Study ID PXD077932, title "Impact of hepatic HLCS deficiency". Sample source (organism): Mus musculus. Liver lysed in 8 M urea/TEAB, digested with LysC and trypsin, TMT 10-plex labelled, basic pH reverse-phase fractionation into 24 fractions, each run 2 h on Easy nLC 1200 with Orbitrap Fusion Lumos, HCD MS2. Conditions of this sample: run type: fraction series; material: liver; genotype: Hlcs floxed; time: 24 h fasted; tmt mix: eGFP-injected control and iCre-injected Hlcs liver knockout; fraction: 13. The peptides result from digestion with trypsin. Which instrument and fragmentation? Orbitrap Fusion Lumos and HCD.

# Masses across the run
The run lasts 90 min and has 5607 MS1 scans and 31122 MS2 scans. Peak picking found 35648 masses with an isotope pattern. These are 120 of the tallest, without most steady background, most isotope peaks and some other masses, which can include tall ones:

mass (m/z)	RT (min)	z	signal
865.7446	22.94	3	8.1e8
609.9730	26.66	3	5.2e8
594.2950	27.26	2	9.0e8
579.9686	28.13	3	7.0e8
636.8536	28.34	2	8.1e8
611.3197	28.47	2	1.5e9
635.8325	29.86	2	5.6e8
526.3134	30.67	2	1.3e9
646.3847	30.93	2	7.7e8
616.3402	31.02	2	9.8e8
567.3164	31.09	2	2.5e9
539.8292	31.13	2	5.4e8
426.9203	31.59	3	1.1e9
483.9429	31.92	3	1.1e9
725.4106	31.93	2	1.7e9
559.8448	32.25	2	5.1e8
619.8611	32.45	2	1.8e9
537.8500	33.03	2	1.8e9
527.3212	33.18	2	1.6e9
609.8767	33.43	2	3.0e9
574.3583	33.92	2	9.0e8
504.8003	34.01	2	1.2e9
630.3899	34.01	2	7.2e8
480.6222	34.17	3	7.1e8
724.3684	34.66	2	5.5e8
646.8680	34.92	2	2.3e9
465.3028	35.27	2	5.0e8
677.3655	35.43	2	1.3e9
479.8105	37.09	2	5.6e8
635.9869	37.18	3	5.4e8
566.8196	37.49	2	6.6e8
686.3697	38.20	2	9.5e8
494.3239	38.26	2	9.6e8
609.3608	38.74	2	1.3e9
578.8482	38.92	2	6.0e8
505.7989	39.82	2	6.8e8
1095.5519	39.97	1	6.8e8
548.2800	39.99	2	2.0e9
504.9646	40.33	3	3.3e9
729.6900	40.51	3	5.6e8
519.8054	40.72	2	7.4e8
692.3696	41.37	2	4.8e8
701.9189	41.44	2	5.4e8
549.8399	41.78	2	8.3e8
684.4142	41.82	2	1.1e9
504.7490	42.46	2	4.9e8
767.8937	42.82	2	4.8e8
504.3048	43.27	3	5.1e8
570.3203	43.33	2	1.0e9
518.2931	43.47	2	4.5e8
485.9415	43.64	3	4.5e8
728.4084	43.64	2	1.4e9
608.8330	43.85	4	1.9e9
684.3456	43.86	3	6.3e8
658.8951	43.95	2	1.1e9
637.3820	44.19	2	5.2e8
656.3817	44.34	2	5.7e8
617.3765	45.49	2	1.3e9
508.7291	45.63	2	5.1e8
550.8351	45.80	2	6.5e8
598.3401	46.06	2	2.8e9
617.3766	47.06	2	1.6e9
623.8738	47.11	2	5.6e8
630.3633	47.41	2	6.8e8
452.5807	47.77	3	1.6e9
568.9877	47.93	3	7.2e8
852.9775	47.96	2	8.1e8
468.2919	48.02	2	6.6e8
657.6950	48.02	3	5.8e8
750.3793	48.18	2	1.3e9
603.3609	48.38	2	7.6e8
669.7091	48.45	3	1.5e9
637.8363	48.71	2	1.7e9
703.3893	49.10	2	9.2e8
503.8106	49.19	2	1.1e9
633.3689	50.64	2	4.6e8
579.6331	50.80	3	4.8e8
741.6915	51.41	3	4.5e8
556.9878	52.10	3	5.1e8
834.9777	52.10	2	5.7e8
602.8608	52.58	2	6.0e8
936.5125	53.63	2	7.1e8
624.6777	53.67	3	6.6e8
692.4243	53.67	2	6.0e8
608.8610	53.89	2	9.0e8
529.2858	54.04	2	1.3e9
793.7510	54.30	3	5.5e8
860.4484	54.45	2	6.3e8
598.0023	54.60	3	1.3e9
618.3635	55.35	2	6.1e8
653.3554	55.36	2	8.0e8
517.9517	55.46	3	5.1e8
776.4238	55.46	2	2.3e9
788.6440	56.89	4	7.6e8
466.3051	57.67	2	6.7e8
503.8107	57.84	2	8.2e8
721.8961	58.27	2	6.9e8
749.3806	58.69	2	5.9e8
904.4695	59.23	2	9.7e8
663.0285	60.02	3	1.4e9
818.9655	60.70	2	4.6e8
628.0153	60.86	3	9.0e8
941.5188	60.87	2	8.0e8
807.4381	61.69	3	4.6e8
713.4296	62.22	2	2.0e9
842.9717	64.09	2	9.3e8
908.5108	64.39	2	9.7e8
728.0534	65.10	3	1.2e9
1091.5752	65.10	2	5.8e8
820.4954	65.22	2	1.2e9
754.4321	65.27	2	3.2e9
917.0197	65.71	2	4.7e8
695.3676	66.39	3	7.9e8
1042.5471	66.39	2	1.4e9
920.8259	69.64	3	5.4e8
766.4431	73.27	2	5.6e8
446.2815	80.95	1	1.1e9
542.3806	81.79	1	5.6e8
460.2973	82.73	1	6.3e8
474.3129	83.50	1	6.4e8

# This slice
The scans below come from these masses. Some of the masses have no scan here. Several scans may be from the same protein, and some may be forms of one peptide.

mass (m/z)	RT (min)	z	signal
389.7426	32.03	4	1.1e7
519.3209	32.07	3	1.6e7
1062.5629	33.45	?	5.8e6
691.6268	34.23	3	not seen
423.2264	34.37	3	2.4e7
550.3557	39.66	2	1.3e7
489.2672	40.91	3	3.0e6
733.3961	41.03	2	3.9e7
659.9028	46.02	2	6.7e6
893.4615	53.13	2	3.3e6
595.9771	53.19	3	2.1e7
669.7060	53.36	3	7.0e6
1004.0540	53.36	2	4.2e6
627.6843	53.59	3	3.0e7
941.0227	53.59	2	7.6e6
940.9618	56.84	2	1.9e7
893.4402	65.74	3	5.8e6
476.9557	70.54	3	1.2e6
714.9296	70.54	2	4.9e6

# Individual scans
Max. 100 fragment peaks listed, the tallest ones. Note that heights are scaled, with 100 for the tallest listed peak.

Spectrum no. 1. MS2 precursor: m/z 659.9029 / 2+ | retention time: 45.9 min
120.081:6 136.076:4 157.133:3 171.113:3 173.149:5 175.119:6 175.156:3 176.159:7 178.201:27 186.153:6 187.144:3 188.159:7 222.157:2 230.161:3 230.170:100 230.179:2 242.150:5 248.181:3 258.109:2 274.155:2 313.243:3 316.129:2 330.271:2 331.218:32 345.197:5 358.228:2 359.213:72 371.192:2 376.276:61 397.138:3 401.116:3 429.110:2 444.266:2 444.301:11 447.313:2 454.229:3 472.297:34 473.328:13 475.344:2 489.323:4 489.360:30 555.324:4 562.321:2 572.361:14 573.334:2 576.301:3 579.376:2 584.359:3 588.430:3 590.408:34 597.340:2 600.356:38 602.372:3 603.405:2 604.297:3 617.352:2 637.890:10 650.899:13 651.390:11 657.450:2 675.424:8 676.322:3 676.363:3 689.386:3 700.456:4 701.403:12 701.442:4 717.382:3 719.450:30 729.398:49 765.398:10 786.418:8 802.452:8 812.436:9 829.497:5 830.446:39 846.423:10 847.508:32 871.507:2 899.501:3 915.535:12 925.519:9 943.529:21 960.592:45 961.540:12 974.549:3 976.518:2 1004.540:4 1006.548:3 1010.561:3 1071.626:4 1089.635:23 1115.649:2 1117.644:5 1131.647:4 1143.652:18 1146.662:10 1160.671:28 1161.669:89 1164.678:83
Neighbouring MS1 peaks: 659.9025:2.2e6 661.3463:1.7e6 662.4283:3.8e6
Annotation: 376.276 [y1], 489.360 [y2], 590.408 [y3], 719.450 [y4], 847.508 [y5], 960.592 [y6], 359.213 [b1], 472.297 [b2], 600.356 [b3], 729.398 [b4], 830.446 [b5], 943.529 [b6], 701.442 [y4-H2O], 829.497 [y5-H2O], 812.436 [b5-H2O], 925.519 [b6-H2O], 331.218 [a1], 444.301 [a2], 572.361 [a3], 701.403 [a4], 802.452 [a5], 915.535 [a6], 650.899 [parent-H2O++], 651.390 [parent-NH3++], 242.150 [internal LQ], 258.109 [internal QE], 371.192 [internal LQE], 230.170 [tag ion]
Candidate sequences:
1. (tmt)-ELQETIK(tmt) (prob. 70%)
2. (tmt)-ELQETLK(tmt) (prob. 30%)
Mass alone cannot separate the I and L versions.
Protein: NADH dehydrogenase [ubiquinone] 1 alpha subcomplex subunit 6 (Ndufa6, Q9CQZ5) (or a close relative)

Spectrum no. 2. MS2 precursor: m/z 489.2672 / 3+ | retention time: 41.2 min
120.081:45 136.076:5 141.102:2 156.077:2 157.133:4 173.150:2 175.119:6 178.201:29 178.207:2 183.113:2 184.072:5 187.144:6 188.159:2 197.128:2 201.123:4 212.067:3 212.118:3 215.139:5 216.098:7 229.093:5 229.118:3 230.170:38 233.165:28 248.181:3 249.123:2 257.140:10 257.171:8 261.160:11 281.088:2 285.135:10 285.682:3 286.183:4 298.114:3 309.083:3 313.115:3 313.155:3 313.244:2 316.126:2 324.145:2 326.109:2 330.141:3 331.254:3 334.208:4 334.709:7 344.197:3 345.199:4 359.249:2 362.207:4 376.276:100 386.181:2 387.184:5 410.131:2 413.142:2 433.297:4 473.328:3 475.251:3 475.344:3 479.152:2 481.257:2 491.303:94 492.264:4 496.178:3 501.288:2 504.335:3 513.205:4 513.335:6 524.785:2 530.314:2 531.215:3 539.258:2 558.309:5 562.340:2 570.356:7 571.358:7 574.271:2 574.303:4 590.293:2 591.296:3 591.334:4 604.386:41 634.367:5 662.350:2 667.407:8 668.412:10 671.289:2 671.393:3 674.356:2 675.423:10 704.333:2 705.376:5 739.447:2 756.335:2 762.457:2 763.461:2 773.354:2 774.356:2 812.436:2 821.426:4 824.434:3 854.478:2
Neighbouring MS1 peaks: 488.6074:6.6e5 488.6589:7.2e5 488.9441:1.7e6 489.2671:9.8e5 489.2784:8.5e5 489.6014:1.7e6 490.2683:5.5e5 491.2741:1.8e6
Annotation: 376.276 [y1], 491.303 [y2], 604.386 [y3], 675.423 [y4], 762.457 [y5], 261.160 [b2], 362.207 [b3], 590.293 [b5], 704.333 [b6], 359.249 [y1-NH3], 344.197 [b3-H2O], 773.354 [b7-H2O], 233.165 [a2], 187.144 [internal LT-CO], 197.128 [internal LT-H2O], 201.123 [internal ID-CO], 215.139 [internal LT], 216.098 [internal TN], 229.093 [internal NN], 229.118 [internal ID], 298.114 [internal NNS-H2O], 316.126 [internal NNS], 330.141 [internal TNN], 120.081 [imm(F)], 230.170 [tag ion]
Candidate sequences:
1. FLTNNNSAIDK(tmt) (prob. 99%)
Protein: Cytochrome P450 1A2 (Cyp1a2, P00186)

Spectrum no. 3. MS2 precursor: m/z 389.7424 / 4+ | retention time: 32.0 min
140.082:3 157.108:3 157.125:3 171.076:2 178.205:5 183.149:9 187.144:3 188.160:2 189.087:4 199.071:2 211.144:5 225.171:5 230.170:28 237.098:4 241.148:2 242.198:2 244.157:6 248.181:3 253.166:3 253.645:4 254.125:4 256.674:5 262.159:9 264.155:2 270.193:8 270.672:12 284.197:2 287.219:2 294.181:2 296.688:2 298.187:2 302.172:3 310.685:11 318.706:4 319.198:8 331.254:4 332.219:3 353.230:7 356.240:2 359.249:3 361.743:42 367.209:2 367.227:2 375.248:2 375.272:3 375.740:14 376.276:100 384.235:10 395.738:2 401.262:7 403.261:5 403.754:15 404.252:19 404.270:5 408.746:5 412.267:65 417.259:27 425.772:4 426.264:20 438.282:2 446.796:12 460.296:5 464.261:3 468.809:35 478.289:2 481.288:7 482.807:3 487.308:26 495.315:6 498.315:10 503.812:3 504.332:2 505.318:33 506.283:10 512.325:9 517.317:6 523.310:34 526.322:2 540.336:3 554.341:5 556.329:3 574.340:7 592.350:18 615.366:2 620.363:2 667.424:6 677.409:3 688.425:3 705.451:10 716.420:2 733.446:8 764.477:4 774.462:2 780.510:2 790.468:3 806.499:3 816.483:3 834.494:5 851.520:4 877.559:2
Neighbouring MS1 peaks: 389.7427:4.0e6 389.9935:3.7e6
Annotation: 376.276 [y1], 505.318 [y2], 253.166 [y2++], 592.350 [y3], 270.193 [b2], 384.235 [b3], 540.336 [b4], 270.672 [b4++], 319.198 [b5++], 375.740 [b6++], 851.520 [b7], 426.264 [b7++], 482.807 [b8++], 526.322 [b9++], 359.249 [y1-NH3], 487.308 [y2-H2O], 244.157 [y2-H2O++], 574.340 [y3-H2O], 367.209 [b3-NH3], 523.310 [b4-NH3], 262.159 [b4-NH3++], 620.363 [b5-NH3], 310.685 [b5-NH3++], 733.446 [b6-NH3], 367.227 [b6-NH3++], 834.494 [b7-NH3], 417.259 [b7-H2O++], 517.317 [b9-H2O++], 242.198 [a2], 356.240 [a3], 183.149 [internal PL-CO], 211.144 [internal PL], 302.172 [internal TLS], 481.288 [internal LNRP], 230.170 [tag ion]
Candidate sequences:
1. RLNRPLTLSEK(tmt) (prob. 99%)
Protein: Aconitate hydratase, mitochondrial (Aco2, Q99KI0)

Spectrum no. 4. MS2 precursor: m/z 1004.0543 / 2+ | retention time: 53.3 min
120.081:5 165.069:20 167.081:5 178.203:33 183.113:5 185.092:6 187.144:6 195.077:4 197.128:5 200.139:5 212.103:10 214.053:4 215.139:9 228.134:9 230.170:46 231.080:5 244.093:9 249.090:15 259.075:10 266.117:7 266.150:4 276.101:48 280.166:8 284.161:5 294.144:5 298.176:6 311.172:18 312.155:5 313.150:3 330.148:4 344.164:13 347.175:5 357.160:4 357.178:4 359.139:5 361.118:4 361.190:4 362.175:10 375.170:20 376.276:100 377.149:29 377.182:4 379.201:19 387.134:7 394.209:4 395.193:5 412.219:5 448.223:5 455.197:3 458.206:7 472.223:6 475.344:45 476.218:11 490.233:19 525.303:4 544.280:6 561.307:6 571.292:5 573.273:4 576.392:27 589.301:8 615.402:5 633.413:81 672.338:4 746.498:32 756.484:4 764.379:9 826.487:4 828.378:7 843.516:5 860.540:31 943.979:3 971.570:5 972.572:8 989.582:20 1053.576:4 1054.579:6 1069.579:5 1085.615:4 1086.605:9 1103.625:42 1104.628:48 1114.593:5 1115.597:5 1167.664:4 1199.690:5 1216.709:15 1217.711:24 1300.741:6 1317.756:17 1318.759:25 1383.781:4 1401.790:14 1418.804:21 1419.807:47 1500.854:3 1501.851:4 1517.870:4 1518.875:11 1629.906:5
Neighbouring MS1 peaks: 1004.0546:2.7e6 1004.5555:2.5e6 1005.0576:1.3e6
Annotation: 376.276 [y1], 475.344 [y2], 576.392 [y3], 633.413 [y4], 746.498 [y5], 860.540 [y6], 989.582 [y7], 1103.625 [y8], 1216.709 [y9], 1317.756 [y10], 1418.804 [y11], 1517.870 [y12], 215.139 [b2], 362.175 [b3], 490.233 [b4], 589.301 [b5], 615.402 [y4-H2O], 843.516 [y6-NH3], 971.570 [y7-H2O], 1085.615 [y8-H2O], 1086.605 [y8-NH3], 1199.690 [y9-NH3], 1300.741 [y10-NH3], 1401.790 [y11-NH3], 1500.854 [y12-NH3], 197.128 [b2-H2O], 298.176 [b3-CH4SO], 344.164 [b3-H2O], 472.223 [b4-H2O], 525.303 [b5-CH4SO], 571.292 [b5-H2O], 672.338 [b6-H2O], 187.144 [a2], 561.307 [a5], 200.139 [internal QV-CO], 228.134 [internal QV], 231.080 [internal TM(ox)-H2O], 244.093 [internal NE], 249.090 [internal TM(ox)], 276.101 [internal M(ox)Q], 357.178 [internal LNE], 359.139 [internal TM(ox)Q-H2O], 375.170 [internal M(ox)QV], 377.149 [internal TM(ox)Q], 476.218 [internal TM(ox)QV], 230.170 [tag ion], 1104.628 [y8 iso1], 1318.759 [y10 iso1], 1501.851 [y12-NH3 iso1]
Candidate sequences:
1. LTM(ox)QVTTLNENLGTVK(tmt) (prob. 99%)
Protein: Early endosome antigen 1 (Eea1, Q8BL66)

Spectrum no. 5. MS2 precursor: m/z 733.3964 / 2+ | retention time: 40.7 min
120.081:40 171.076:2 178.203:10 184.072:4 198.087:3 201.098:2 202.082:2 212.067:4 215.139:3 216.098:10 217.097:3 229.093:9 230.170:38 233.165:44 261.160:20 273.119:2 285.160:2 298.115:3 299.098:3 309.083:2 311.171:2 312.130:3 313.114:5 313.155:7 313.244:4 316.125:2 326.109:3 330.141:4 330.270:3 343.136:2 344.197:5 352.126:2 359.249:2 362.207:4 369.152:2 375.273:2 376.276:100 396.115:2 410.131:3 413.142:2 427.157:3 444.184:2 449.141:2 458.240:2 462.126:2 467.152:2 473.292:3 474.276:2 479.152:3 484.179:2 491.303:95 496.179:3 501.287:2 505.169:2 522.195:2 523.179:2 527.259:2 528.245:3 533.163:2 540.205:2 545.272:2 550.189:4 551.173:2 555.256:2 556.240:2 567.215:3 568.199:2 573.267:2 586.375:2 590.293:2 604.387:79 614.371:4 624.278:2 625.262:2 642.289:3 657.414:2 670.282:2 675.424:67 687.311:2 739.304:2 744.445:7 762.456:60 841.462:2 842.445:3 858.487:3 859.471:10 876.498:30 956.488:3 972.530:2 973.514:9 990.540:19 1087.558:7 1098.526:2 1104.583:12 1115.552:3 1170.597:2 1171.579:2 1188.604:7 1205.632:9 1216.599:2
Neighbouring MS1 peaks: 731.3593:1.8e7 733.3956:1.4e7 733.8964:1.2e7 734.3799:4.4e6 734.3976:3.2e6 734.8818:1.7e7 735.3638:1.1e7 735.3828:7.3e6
Same neutral mass as scan 2, at another charge and at about the same time. Recurring here: that scan's b2, b3, b5, y1, y2, y3, y4 and y5.
Annotation: 376.276 [y1], 491.303 [y2], 604.387 [y3], 675.424 [y4], 762.456 [y5], 876.498 [y6], 990.540 [y7], 1104.583 [y8], 1205.632 [y9], 261.160 [b2], 362.207 [b3], 590.293 [b5], 359.249 [y1-NH3], 473.292 [y2-H2O], 474.276 [y2-NH3], 586.375 [y3-H2O], 657.414 [y4-H2O], 744.445 [y5-H2O], 858.487 [y6-H2O], 859.471 [y6-NH3], 972.530 [y7-H2O], 973.514 [y7-NH3], 1087.558 [y8-NH3], 1188.604 [y9-NH3], 344.197 [b3-H2O], 458.240 [b4-H2O], 573.267 [b5-NH3], 687.311 [b6-NH3], 233.165 [a2], 184.072 [internal NS-H2O], 198.087 [internal TN-H2O], 201.098 [internal NN-CO], 202.082 [internal NS], 215.139 [internal LT], 216.098 [internal TN], 229.093 [internal NN], 273.119 [internal NSA], 298.115 [internal NNS-H2O], 312.130 [internal TNN-H2O], 316.125 [internal NNS], 330.141 [internal TNN], 343.136 [internal NNN], 444.184 [internal TNNN], 120.081 [imm(F)], 230.170 [tag ion]
Candidate sequences:
1. FLTNNNSAIDK(tmt) (prob. 99%)
Protein: Cytochrome P450 1A2 (Cyp1a2, P00186)

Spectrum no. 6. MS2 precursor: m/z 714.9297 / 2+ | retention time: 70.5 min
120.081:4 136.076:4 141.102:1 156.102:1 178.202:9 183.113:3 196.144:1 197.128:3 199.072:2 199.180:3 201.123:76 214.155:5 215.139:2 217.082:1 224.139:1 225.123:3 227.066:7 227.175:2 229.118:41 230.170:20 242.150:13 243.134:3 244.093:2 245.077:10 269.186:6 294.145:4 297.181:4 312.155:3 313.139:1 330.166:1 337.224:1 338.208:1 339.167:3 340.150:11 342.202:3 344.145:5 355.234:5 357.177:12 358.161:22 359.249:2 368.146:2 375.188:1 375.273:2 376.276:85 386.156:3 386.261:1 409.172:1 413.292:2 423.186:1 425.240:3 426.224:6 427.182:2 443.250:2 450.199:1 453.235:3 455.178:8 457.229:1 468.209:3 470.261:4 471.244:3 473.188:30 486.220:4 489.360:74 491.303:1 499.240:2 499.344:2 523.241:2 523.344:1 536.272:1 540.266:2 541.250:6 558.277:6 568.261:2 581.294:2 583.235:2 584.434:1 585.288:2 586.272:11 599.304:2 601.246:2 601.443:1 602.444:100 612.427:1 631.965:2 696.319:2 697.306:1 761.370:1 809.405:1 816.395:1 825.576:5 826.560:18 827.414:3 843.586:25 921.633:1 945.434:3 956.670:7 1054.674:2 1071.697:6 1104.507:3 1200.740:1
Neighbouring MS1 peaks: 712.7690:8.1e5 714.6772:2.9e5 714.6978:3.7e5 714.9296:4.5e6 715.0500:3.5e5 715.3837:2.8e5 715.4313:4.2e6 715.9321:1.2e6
Annotation: 376.276 [y1], 489.360 [y2], 602.444 [y3], 843.586 [y5], 956.670 [y6], 1071.697 [y7], 1200.740 [y8], 229.118 [b2], 358.161 [b3], 473.188 [b4], 586.272 [b5], 827.414 [b7], 359.249 [y1-NH3], 584.434 [y3-H2O], 826.560 [y5-NH3], 1054.674 [y7-NH3], 340.150 [b3-H2O], 455.178 [b4-H2O], 568.261 [b5-H2O], 696.319 [b6-H2O], 697.306 [b6-NH3], 809.405 [b7-H2O], 201.123 [a2], 330.166 [a3], 558.277 [a5], 199.180 [internal IL-CO], 214.155 [internal LQ-CO], 215.139 [internal LE-CO], 217.082 [internal ED-CO], 225.123 [internal LE-H2O], 227.066 [internal ED-H2O], 227.175 [internal IL], 242.150 [internal LQ], 243.134 [internal LE], 245.077 [internal ED], 355.234 [internal LQI], 357.177 [internal DLQ], 470.261 [internal DLQI], 471.244 [internal LEDL], 486.220 [internal EDLQ], 230.170 [tag ion]
Candidate sequences:
1. DLEDLQILIK(tmt) (prob. 99%)
Protein: Aconitate hydratase, mitochondrial (Aco2, Q99KI0)

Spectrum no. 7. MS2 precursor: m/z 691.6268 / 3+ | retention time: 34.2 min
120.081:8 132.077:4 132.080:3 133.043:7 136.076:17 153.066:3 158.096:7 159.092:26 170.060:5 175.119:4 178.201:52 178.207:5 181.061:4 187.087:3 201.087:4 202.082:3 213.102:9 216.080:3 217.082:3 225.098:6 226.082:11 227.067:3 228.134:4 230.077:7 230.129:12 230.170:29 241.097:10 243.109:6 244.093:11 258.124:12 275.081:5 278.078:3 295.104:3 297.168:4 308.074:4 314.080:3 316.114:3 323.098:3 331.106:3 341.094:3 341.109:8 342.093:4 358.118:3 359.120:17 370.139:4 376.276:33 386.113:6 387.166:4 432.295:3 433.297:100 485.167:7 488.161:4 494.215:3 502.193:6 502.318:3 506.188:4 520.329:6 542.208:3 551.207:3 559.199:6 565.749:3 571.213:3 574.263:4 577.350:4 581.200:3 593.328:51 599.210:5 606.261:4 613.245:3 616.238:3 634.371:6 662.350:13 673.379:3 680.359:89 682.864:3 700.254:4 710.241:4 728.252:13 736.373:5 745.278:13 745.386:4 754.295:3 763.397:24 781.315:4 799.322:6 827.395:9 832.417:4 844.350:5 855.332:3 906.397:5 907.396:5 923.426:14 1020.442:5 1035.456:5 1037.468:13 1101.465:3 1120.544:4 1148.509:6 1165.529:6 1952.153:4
Annotation: 376.276 [y1], 433.297 [y2], 593.328 [y3], 297.168 [y3++], 680.359 [y4], 827.395 [y5], 494.215 [y6++], 1101.465 [y7], 258.124 [b2], 387.166 [b3], 502.193 [b4], 616.238 [b5], 745.278 [b6], 844.350 [b7], 662.350 [y4-H2O], 763.397 [y5-CH4SO], 923.426 [y6-CH4SO], 1037.468 [y7-CH4SO], 1165.529 [y8-CH4SO], 606.261 [y8-H2O++], 599.210 [b5-NH3], 728.252 [b6-NH3], 230.129 [a2], 201.087 [internal AE], 202.082 [internal DN-CO], 226.082 [internal NE-H2O], 228.134 [internal VQ], 230.077 [internal DN], 243.109 [internal QN], 244.093 [internal NE], 275.081 [internal NC(cam)], 308.074 [internal C(cam)M(ox)], 316.114 [internal AED], 341.109 [internal EDN-H2O], 359.120 [internal EDN], 488.161 [internal EDNE], 133.043 [imm(C(cam))], 159.092 [imm(W)], 230.170 [tag ion]
Candidate sequences:
1. WAEDNEVQNC(cam)M(ox)SC(cam)GK(tmt) (prob. 99%)
Protein: Early endosome antigen 1 (Eea1, Q8BL66)

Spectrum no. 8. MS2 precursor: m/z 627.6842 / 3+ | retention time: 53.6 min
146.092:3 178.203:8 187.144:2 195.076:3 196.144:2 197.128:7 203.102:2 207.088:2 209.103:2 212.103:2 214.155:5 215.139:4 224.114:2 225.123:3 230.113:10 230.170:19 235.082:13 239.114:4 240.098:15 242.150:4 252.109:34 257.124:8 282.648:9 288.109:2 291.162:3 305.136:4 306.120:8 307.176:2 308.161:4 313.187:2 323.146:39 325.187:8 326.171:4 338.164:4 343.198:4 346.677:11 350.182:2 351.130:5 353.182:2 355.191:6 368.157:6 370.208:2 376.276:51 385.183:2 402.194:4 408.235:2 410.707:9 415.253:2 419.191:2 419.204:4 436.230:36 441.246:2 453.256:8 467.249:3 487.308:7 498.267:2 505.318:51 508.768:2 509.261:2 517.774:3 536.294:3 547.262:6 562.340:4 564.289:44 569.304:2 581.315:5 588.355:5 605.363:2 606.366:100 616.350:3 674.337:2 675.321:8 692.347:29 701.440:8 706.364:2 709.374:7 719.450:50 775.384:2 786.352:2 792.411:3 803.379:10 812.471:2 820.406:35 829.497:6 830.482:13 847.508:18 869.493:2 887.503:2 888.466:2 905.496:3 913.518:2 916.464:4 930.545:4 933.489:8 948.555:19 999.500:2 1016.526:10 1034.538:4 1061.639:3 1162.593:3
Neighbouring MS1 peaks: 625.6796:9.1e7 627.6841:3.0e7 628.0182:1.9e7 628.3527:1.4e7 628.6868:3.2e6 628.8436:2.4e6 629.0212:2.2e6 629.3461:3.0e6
Annotation: 376.276 [y1], 505.318 [y2], 606.366 [y3], 719.450 [y4], 847.508 [y5], 948.555 [y6], 1061.639 [y7], 252.109 [b2], 323.146 [b3], 436.230 [b4], 564.289 [b5], 282.648 [b5++], 692.347 [b6], 346.677 [b6++], 820.406 [b7], 410.707 [b7++], 933.489 [b8], 467.249 [b8++], 1034.538 [b9], 517.774 [b9++], 1162.593 [b10], 487.308 [y2-H2O], 588.355 [y3-H2O], 701.440 [y4-H2O], 829.497 [y5-H2O], 830.482 [y5-NH3], 415.253 [y5-H2O++], 930.545 [y6-H2O], 235.082 [b2-NH3], 305.136 [b3-H2O], 306.120 [b3-NH3], 419.204 [b4-NH3], 547.262 [b5-NH3], 674.337 [b6-H2O], 675.321 [b6-NH3], 338.164 [b6-NH3++], 803.379 [b7-NH3], 402.194 [b7-NH3++], 916.464 [b8-NH3], 1016.526 [b9-H2O], 508.768 [b9-H2O++], 509.261 [b9-NH3++], 224.114 [a2], 408.235 [a4], 536.294 [a5], 792.411 [a7], 905.496 [a8], 187.144 [internal LT-CO], 197.128 [internal LT-H2O], 209.103 [internal HA], 212.103 [internal TQ-H2O], 214.155 [internal LQ-CO], 215.139 [internal LT], 230.113 [internal TQ], 242.150 [internal LQ], 257.124 [internal QQ], 313.187 [internal ALQ], 325.187 [internal QLT-H2O], 343.198 [internal QLT], 370.208 [internal LQQ], 385.183 [internal QQQ], 441.246 [internal ALQQ], 498.267 [internal LQQQ], 230.170 [tag ion]
Candidate sequences:
1. NHALQQQLTQLTEK(tmt) (prob. 99%)
Protein: Early endosome antigen 1 (Eea1, Q8BL66)

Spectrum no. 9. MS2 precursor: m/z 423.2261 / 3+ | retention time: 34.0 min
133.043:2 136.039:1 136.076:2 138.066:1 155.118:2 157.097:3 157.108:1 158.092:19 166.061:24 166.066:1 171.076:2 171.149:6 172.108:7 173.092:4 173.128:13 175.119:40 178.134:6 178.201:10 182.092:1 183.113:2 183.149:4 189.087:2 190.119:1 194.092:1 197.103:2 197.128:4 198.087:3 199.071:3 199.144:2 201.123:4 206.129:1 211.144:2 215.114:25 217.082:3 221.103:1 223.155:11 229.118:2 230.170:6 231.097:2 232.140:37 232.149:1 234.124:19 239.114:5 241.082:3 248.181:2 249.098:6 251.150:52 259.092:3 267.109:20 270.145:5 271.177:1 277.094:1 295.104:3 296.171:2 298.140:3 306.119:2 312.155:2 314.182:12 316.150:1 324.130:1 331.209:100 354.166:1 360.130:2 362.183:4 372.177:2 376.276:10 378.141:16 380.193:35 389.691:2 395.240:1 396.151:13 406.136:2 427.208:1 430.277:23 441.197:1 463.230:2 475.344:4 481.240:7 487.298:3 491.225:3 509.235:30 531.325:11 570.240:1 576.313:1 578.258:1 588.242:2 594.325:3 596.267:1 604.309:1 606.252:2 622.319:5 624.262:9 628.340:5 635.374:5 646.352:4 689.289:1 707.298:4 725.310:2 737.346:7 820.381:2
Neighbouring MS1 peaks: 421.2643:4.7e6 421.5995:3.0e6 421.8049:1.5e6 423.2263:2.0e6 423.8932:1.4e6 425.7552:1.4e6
Annotation: 175.119 [y1], 232.140 [y2], 331.209 [y3], 430.277 [y4], 531.325 [y5], 646.352 [y6], 251.150 [b2], 380.193 [b3], 509.235 [b4], 622.319 [b5], 737.346 [b6], 157.108 [y1-H2O], 158.092 [y1-NH3], 215.114 [y2-NH3], 314.182 [y3-NH3], 628.340 [y6-H2O], 362.183 [b3-H2O], 491.225 [b4-H2O], 604.309 [b5-H2O], 820.381 [b7-H2O], 223.155 [a2], 481.240 [a4], 594.325 [a5], 157.097 [internal VG], 171.149 [internal VV-CO], 173.128 [internal TV-CO], 183.113 [internal TV-H2O], 189.087 [internal DT-CO], 199.071 [internal DT-H2O], 199.144 [internal VV], 201.123 [internal TV], 217.082 [internal DT], 229.118 [internal LD], 231.097 [internal EE-CO], 239.114 [internal HE-CO], 241.082 [internal EE-H2O], 249.098 [internal HE-H2O], 259.092 [internal EE], 267.109 [internal HE], 298.140 [internal DTV-H2O], 316.150 [internal DTV], 354.166 [internal EEL-H2O], 372.177 [internal EEL], 378.141 [internal HEE-H2O], 396.151 [internal HEE]
Candidate sequences:
1. IHEELDTVVGR (prob. 99%)
Protein: Cytochrome P450 1A2 (Cyp1a2, P00186)

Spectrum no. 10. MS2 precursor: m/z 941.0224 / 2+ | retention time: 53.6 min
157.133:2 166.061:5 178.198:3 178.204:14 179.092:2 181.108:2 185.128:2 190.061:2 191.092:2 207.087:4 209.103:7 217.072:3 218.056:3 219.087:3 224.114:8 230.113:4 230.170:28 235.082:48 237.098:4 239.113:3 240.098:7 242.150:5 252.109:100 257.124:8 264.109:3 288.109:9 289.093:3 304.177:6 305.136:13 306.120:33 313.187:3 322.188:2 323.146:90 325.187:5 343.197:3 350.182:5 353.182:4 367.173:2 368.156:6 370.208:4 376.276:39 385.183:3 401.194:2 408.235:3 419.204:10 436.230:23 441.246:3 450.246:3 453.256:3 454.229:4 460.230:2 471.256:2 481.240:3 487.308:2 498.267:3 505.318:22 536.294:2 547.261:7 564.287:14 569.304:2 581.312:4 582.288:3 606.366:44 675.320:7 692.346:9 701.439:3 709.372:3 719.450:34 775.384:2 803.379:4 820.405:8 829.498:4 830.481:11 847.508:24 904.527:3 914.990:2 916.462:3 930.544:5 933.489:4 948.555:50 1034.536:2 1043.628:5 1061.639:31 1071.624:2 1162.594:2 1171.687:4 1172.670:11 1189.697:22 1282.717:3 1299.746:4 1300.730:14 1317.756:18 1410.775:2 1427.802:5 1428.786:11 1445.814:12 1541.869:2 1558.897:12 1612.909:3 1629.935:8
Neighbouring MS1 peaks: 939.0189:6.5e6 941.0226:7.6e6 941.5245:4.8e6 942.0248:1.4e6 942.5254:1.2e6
Same neutral mass as scan 8, in a different charge state and at about the same time. Shared peaks include scan 8's b10, y1, y2, y3, y4, y5, y6 and y7.
Annotation: 376.276 [y1], 505.318 [y2], 606.366 [y3], 719.450 [y4], 847.508 [y5], 948.555 [y6], 1061.639 [y7], 1189.697 [y8], 1317.756 [y9], 1445.814 [y10], 1558.897 [y11], 1629.935 [y12], 252.109 [b2], 323.146 [b3], 436.230 [b4], 564.287 [b5], 692.346 [b6], 820.405 [b7], 933.489 [b8], 1034.536 [b9], 1162.594 [b10], 487.308 [y2-H2O], 701.439 [y4-H2O], 829.498 [y5-H2O], 830.481 [y5-NH3], 930.544 [y6-H2O], 1043.628 [y7-H2O], 1171.687 [y8-H2O], 1172.670 [y8-NH3], 1299.746 [y9-H2O], 1300.730 [y9-NH3], 1427.802 [y10-H2O], 1428.786 [y10-NH3], 1541.869 [y11-NH3], 1612.909 [y12-NH3], 235.082 [b2-NH3], 305.136 [b3-H2O], 306.120 [b3-NH3], 419.204 [b4-NH3], 547.261 [b5-NH3], 675.320 [b6-NH3], 803.379 [b7-NH3], 916.462 [b8-NH3], 224.114 [a2], 408.235 [a4], 536.294 [a5], 157.133 [internal AL-CO], 181.108 [internal HA-CO], 185.128 [internal AL], 209.103 [internal HA], 230.113 [internal TQ], 242.150 [internal LQ], 257.124 [internal QQ], 313.187 [internal ALQ], 322.188 [internal HAL], 325.187 [internal QLT-H2O], 343.197 [internal QLT], 370.208 [internal LQQ], 385.183 [internal QQQ], 441.246 [internal ALQQ], 450.246 [internal HALQ], 471.256 [internal QQLT], 498.267 [internal LQQQ], 230.170 [tag ion]
Candidate sequences:
1. NHALQQQLTQLTEK(tmt) (prob. 99%)
Protein: Early endosome antigen 1 (Eea1, Q8BL66)

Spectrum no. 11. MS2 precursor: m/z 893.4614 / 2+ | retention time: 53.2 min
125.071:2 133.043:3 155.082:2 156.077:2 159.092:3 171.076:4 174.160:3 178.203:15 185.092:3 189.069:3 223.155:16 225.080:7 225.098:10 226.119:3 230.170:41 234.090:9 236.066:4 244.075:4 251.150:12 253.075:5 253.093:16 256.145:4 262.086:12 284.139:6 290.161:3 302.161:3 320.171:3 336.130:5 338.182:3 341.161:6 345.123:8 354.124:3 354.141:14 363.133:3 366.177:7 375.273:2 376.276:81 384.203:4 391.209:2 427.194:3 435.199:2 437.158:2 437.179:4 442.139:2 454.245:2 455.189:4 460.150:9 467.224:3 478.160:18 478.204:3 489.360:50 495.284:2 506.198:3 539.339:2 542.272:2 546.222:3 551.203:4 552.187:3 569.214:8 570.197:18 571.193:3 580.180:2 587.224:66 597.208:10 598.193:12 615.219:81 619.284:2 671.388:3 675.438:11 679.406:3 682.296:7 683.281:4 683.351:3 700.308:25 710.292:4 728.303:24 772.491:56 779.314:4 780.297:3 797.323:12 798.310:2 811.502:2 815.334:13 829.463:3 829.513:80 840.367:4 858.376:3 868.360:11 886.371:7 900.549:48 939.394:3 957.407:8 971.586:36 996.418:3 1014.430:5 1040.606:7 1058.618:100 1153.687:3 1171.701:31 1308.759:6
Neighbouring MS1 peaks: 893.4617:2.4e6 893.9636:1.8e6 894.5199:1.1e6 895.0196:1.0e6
Annotation: 376.276 [y1], 489.360 [y2], 675.438 [y3], 772.491 [y4], 829.513 [y5], 900.549 [y6], 971.586 [y7], 1058.618 [y8], 1171.701 [y9], 1308.759 [y10], 262.086 [b2], 363.133 [b3], 478.160 [b4], 615.219 [b5], 728.303 [b6], 815.334 [b7], 886.371 [b8], 957.407 [b9], 1014.430 [b10], 1040.606 [y8-H2O], 1153.687 [y9-H2O], 244.075 [b2-H2O], 345.123 [b3-H2O], 460.150 [b4-H2O], 597.208 [b5-H2O], 710.292 [b6-H2O], 797.323 [b7-H2O], 868.360 [b8-H2O], 939.394 [b9-H2O], 996.418 [b10-H2O], 133.043 [a1], 234.090 [a2], 587.224 [a5], 700.308 [a6], 858.376 [a8], 155.082 [internal GP], 223.155 [internal HI-CO], 225.098 [internal DH-CO], 226.119 [internal AGP], 251.150 [internal HI], 253.093 [internal DH], 256.145 [internal PW-CO], 284.139 [internal PW], 320.171 [internal HIS-H2O], 336.130 [internal TDH-H2O], 338.182 [internal HIS], 341.161 [internal GPW], 354.141 [internal TDH], 366.177 [internal DHI], 454.245 [internal GPWL], 455.189 [internal TTDH], 467.224 [internal TDHI], 159.092 [imm(W)], 230.170 [tag ion]
Candidate sequences:
1. C(cam)TTDHISAAGPWLK(tmt) (prob. 99%)
Protein: Aconitate hydratase, mitochondrial (Aco2, Q99KI0)

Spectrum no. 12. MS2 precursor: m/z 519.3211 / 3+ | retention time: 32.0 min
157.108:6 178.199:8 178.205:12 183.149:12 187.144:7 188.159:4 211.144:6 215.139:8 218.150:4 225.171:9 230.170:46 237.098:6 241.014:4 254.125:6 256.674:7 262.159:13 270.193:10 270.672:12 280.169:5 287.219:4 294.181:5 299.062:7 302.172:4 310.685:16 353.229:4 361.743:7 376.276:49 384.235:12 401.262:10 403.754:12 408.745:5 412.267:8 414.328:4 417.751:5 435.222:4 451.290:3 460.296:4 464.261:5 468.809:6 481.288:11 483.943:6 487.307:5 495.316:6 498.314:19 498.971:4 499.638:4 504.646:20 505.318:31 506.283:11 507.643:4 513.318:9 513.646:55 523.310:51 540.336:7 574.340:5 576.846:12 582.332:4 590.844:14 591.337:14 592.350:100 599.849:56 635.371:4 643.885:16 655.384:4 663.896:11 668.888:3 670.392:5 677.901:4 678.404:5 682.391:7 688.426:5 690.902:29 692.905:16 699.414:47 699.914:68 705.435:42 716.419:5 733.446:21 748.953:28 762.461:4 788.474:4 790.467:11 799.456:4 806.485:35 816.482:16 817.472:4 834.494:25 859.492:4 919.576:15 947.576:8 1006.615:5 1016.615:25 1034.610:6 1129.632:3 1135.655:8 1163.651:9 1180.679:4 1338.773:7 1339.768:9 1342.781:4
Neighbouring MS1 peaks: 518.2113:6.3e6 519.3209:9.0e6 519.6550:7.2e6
The same neutral mass as scan 3, in a different charge state and at about the same time. Recurring here: scan 3's b2, b3, b4, b4++, y1, y2 and y3.
Annotation: 376.276 [y1], 505.318 [y2], 592.350 [y3], 705.435 [y4], 806.485 [y5], 1016.615 [y7], 643.885 [y9++], 270.193 [b2], 384.235 [b3], 540.336 [b4], 270.672 [b4++], 1180.679 [b10], 590.844 [b10++], 487.307 [y2-H2O], 574.340 [y3-H2O], 788.474 [y5-H2O], 635.371 [y9-NH3++], 523.310 [b4-NH3], 262.159 [b4-NH3++], 310.685 [b5-NH3++], 733.446 [b6-NH3], 834.494 [b7-NH3], 417.751 [b7-NH3++], 947.576 [b8-NH3], 1034.610 [b9-NH3], 1163.651 [b10-NH3], 582.332 [b10-NH3++], 513.318 [parent-H2O+++], 513.646 [parent-NH3+++], 183.149 [internal PL-CO], 187.144 [internal LT-CO], 211.144 [internal PL], 215.139 [internal LT], 302.172 [internal TLS], 481.288 [internal LNRP], 230.170 [tag ion]
Candidate sequences:
1. RLNRPLTLSEK(tmt) (prob. 99%)
Protein: Aconitate hydratase, mitochondrial (Aco2, Q99KI0)

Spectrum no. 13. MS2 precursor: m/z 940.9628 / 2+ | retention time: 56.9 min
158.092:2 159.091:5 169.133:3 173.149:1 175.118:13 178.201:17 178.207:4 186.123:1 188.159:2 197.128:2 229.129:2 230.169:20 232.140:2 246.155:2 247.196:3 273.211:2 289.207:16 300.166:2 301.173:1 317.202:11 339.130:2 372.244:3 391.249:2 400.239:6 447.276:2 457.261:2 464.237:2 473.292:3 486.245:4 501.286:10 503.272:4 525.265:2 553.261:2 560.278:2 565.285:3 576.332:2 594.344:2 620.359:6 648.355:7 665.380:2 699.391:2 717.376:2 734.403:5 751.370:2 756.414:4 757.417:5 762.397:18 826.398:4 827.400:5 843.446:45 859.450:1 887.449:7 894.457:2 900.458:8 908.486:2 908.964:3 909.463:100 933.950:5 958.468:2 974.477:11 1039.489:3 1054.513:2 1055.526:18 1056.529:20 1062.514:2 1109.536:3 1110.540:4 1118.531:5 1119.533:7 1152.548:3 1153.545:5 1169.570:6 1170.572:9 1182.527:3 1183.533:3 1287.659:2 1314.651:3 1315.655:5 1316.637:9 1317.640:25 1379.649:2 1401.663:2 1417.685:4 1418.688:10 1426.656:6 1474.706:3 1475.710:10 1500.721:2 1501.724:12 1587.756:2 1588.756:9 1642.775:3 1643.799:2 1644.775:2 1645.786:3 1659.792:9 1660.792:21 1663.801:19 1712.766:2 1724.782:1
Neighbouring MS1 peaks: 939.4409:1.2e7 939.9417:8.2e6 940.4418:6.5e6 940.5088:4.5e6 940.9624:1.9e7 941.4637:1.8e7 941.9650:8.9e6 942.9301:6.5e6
Annotation: 175.118 [y1], 246.155 [y2], 503.272 [y4], 699.391 [y6], 756.414 [y7], 843.446 [y8], 958.468 [y9], 1055.526 [y10], 1169.570 [y11], 1316.637 [y12], 1417.685 [y13], 317.202 [b1], 464.237 [b2], 565.285 [b3], 826.398 [b5], 1182.527 [b9], 158.092 [y1-NH3], 229.129 [y2-NH3], 300.166 [y3-NH3], 486.245 [y4-NH3], 1152.548 [y11-NH3], 1500.721 [y14-CH4SO], 400.239 [b2-CH4SO], 501.286 [b3-CH4SO], 648.355 [b4-CH4SO], 762.397 [b5-CH4SO], 859.450 [b6-CH4SO], 974.477 [b7-CH4SO], 1118.531 [b9-CH4SO], 1314.651 [b11-CH4SO], 289.207 [a1], 908.964 [parent-CH4SO++], 553.261 [internal PDSGPV], 159.091 [imm(W)], 230.169 [tag ion], 1056.529 [y10 iso1], 1119.533 [b9-CH4SO iso1], 1183.533 [b9 iso1], 1315.655 [b11-CH4SO iso1]
Candidate sequences:
1. (tmt)-SM(ox)TFNPDSGPVWAAR (prob. 99%)
Protein: Cytochrome P450 1A2 (Cyp1a2, P00186) (or a close relative)

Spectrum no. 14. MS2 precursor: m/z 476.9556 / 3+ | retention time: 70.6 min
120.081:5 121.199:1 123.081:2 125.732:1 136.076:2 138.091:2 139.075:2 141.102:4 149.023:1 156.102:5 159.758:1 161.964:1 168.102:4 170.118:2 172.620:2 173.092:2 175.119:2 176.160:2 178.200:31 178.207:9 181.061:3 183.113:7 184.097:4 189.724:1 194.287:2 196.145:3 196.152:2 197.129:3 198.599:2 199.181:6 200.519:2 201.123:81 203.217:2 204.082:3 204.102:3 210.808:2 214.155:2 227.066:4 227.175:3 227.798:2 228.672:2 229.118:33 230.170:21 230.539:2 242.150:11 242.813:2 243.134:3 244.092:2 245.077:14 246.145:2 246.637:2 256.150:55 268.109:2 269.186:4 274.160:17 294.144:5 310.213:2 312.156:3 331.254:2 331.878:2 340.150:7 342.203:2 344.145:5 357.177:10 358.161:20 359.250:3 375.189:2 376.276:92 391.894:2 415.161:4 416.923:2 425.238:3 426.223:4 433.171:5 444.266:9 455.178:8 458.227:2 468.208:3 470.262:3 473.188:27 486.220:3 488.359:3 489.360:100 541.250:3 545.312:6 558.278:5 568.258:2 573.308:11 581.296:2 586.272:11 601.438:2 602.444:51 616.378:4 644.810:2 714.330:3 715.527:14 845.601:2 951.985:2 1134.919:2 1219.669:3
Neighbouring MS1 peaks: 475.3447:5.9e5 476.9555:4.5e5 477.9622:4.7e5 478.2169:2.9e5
The same neutral mass as scan 6, at another charge and at about the same time. Shared peaks include that scan's b2, b3, b4, b5, y1, y2 and y3.
Annotation: 376.276 [y1], 489.360 [y2], 602.444 [y3], 715.527 [y4], 229.118 [b2], 358.161 [b3], 473.188 [b4], 586.272 [b5], 714.330 [b6], 359.250 [y1-NH3], 340.150 [b3-H2O], 455.178 [b4-H2O], 568.258 [b5-H2O], 201.123 [a2], 558.278 [a5], 199.181 [internal IL-CO], 214.155 [internal LQ-CO], 227.066 [internal ED-H2O], 227.175 [internal IL], 242.150 [internal LQ], 243.134 [internal LE], 245.077 [internal ED], 357.177 [internal DLQ], 470.262 [internal DLQI], 486.220 [internal EDLQ], 230.170 [tag ion]
Candidate sequences:
1. DLEDLQILIK(tmt) (prob. 99%)
Protein: Aconitate hydratase, mitochondrial (Aco2, Q99KI0)

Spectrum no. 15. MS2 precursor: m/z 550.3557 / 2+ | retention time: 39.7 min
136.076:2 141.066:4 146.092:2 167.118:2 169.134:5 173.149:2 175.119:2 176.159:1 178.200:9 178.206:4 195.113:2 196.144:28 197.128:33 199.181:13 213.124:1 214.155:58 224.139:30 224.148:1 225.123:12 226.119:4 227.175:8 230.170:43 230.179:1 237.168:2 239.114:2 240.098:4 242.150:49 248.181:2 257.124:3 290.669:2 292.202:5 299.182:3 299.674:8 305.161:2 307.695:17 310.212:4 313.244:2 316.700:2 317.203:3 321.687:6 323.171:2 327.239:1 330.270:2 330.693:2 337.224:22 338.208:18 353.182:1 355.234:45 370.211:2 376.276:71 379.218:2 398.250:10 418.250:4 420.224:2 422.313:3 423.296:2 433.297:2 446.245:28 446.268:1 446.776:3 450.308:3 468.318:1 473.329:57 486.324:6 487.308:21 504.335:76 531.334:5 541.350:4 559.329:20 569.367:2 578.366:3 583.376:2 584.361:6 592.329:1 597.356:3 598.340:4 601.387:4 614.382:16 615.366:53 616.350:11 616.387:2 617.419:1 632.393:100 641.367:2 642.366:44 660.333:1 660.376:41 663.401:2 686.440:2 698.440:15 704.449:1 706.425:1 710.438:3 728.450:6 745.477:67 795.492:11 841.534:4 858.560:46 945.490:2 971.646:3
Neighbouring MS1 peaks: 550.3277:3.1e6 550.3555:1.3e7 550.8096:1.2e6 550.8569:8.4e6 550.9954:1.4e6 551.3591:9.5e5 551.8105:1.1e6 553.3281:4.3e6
Annotation: 376.276 [y1], 504.335 [y2], 632.393 [y3], 745.477 [y4], 858.560 [y5], 971.646 [y6], 486.324 [y6++], 242.150 [b2], 355.234 [b3], 468.318 [b4], 487.308 [y2-NH3], 614.382 [y3-H2O], 615.366 [y3-NH3], 728.450 [y4-NH3], 841.534 [y5-NH3], 224.139 [b2-H2O], 225.123 [b2-NH3], 337.224 [b3-H2O], 338.208 [b3-NH3], 450.308 [b4-H2O], 578.366 [b5-H2O], 706.425 [b6-H2O], 214.155 [a2], 327.239 [a3], 541.350 [parent-H2O++], 199.181 [internal LL-CO], 227.175 [internal LL], 257.124 [internal QQ], 370.211 [internal IQQ], 230.170 [tag ion]
Candidate sequences:
1. QLLIQQK(tmt) (prob. 98%)
Protein: Early endosome antigen 1 (Eea1, Q8BL66) (or a close relative)

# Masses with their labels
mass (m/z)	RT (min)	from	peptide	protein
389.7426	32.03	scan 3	RLNRPLTLSEK(tmt)	Aco2
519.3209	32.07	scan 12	RLNRPLTLSEK(tmt)	Aco2
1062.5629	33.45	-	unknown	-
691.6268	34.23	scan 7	WAEDNEVQNC(cam)M(ox)SC(cam)GK(tmt)	Eea1
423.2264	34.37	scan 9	IHEELDTVVGR	Cyp1a2
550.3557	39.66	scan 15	QLLIQQK(tmt)	Eea1 (or a close relative)
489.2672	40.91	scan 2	FLTNNNSAIDK(tmt)	Cyp1a2
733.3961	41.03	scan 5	FLTNNNSAIDK(tmt)	Cyp1a2
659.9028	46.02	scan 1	(tmt)-ELQETIK(tmt) (I or L uncertain)	Ndufa6 (or a close relative)
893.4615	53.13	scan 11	C(cam)TTDHISAAGPWLK(tmt)	Aco2
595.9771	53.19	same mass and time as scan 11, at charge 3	C(cam)TTDHISAAGPWLK(tmt)	Aco2
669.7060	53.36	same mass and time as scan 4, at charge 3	LTM(ox)QVTTLNENLGTVK(tmt)	Eea1
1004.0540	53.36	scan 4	LTM(ox)QVTTLNENLGTVK(tmt)	Eea1
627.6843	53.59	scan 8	NHALQQQLTQLTEK(tmt)	Eea1
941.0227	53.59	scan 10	NHALQQQLTQLTEK(tmt)	Eea1
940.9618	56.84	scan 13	(tmt)-SM(ox)TFNPDSGPVWAAR	Cyp1a2 (or a close relative)
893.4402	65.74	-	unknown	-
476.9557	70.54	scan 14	DLEDLQILIK(tmt)	Aco2
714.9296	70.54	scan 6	DLEDLQILIK(tmt)	Aco2

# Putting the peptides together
- Scans 2, 5, 9 and 13: 3 peptides of Cytochrome P450 1A2 (Cyp1a2, P00186). These scans cover residues 121-135, 341-351 and 430-440 of its 513 residues. 1 of the peptides could also come from a close relative.
- Scans 3, 6, 11, 12 and 14: 3 peptides of Aconitate hydratase, mitochondrial (Aco2, Q99KI0). These scans cover residues 58-68, 578-587 and 592-605 of its 780 residues.
- Scans 4, 7, 8, 10 and 15: 4 peptides of Early endosome antigen 1 (Eea1, Q8BL66). These scans cover residues 570-583, 1166-1172, 1239-1254 and 1349-1363 of its 1411 residues. 1 of the peptides could also come from a close relative.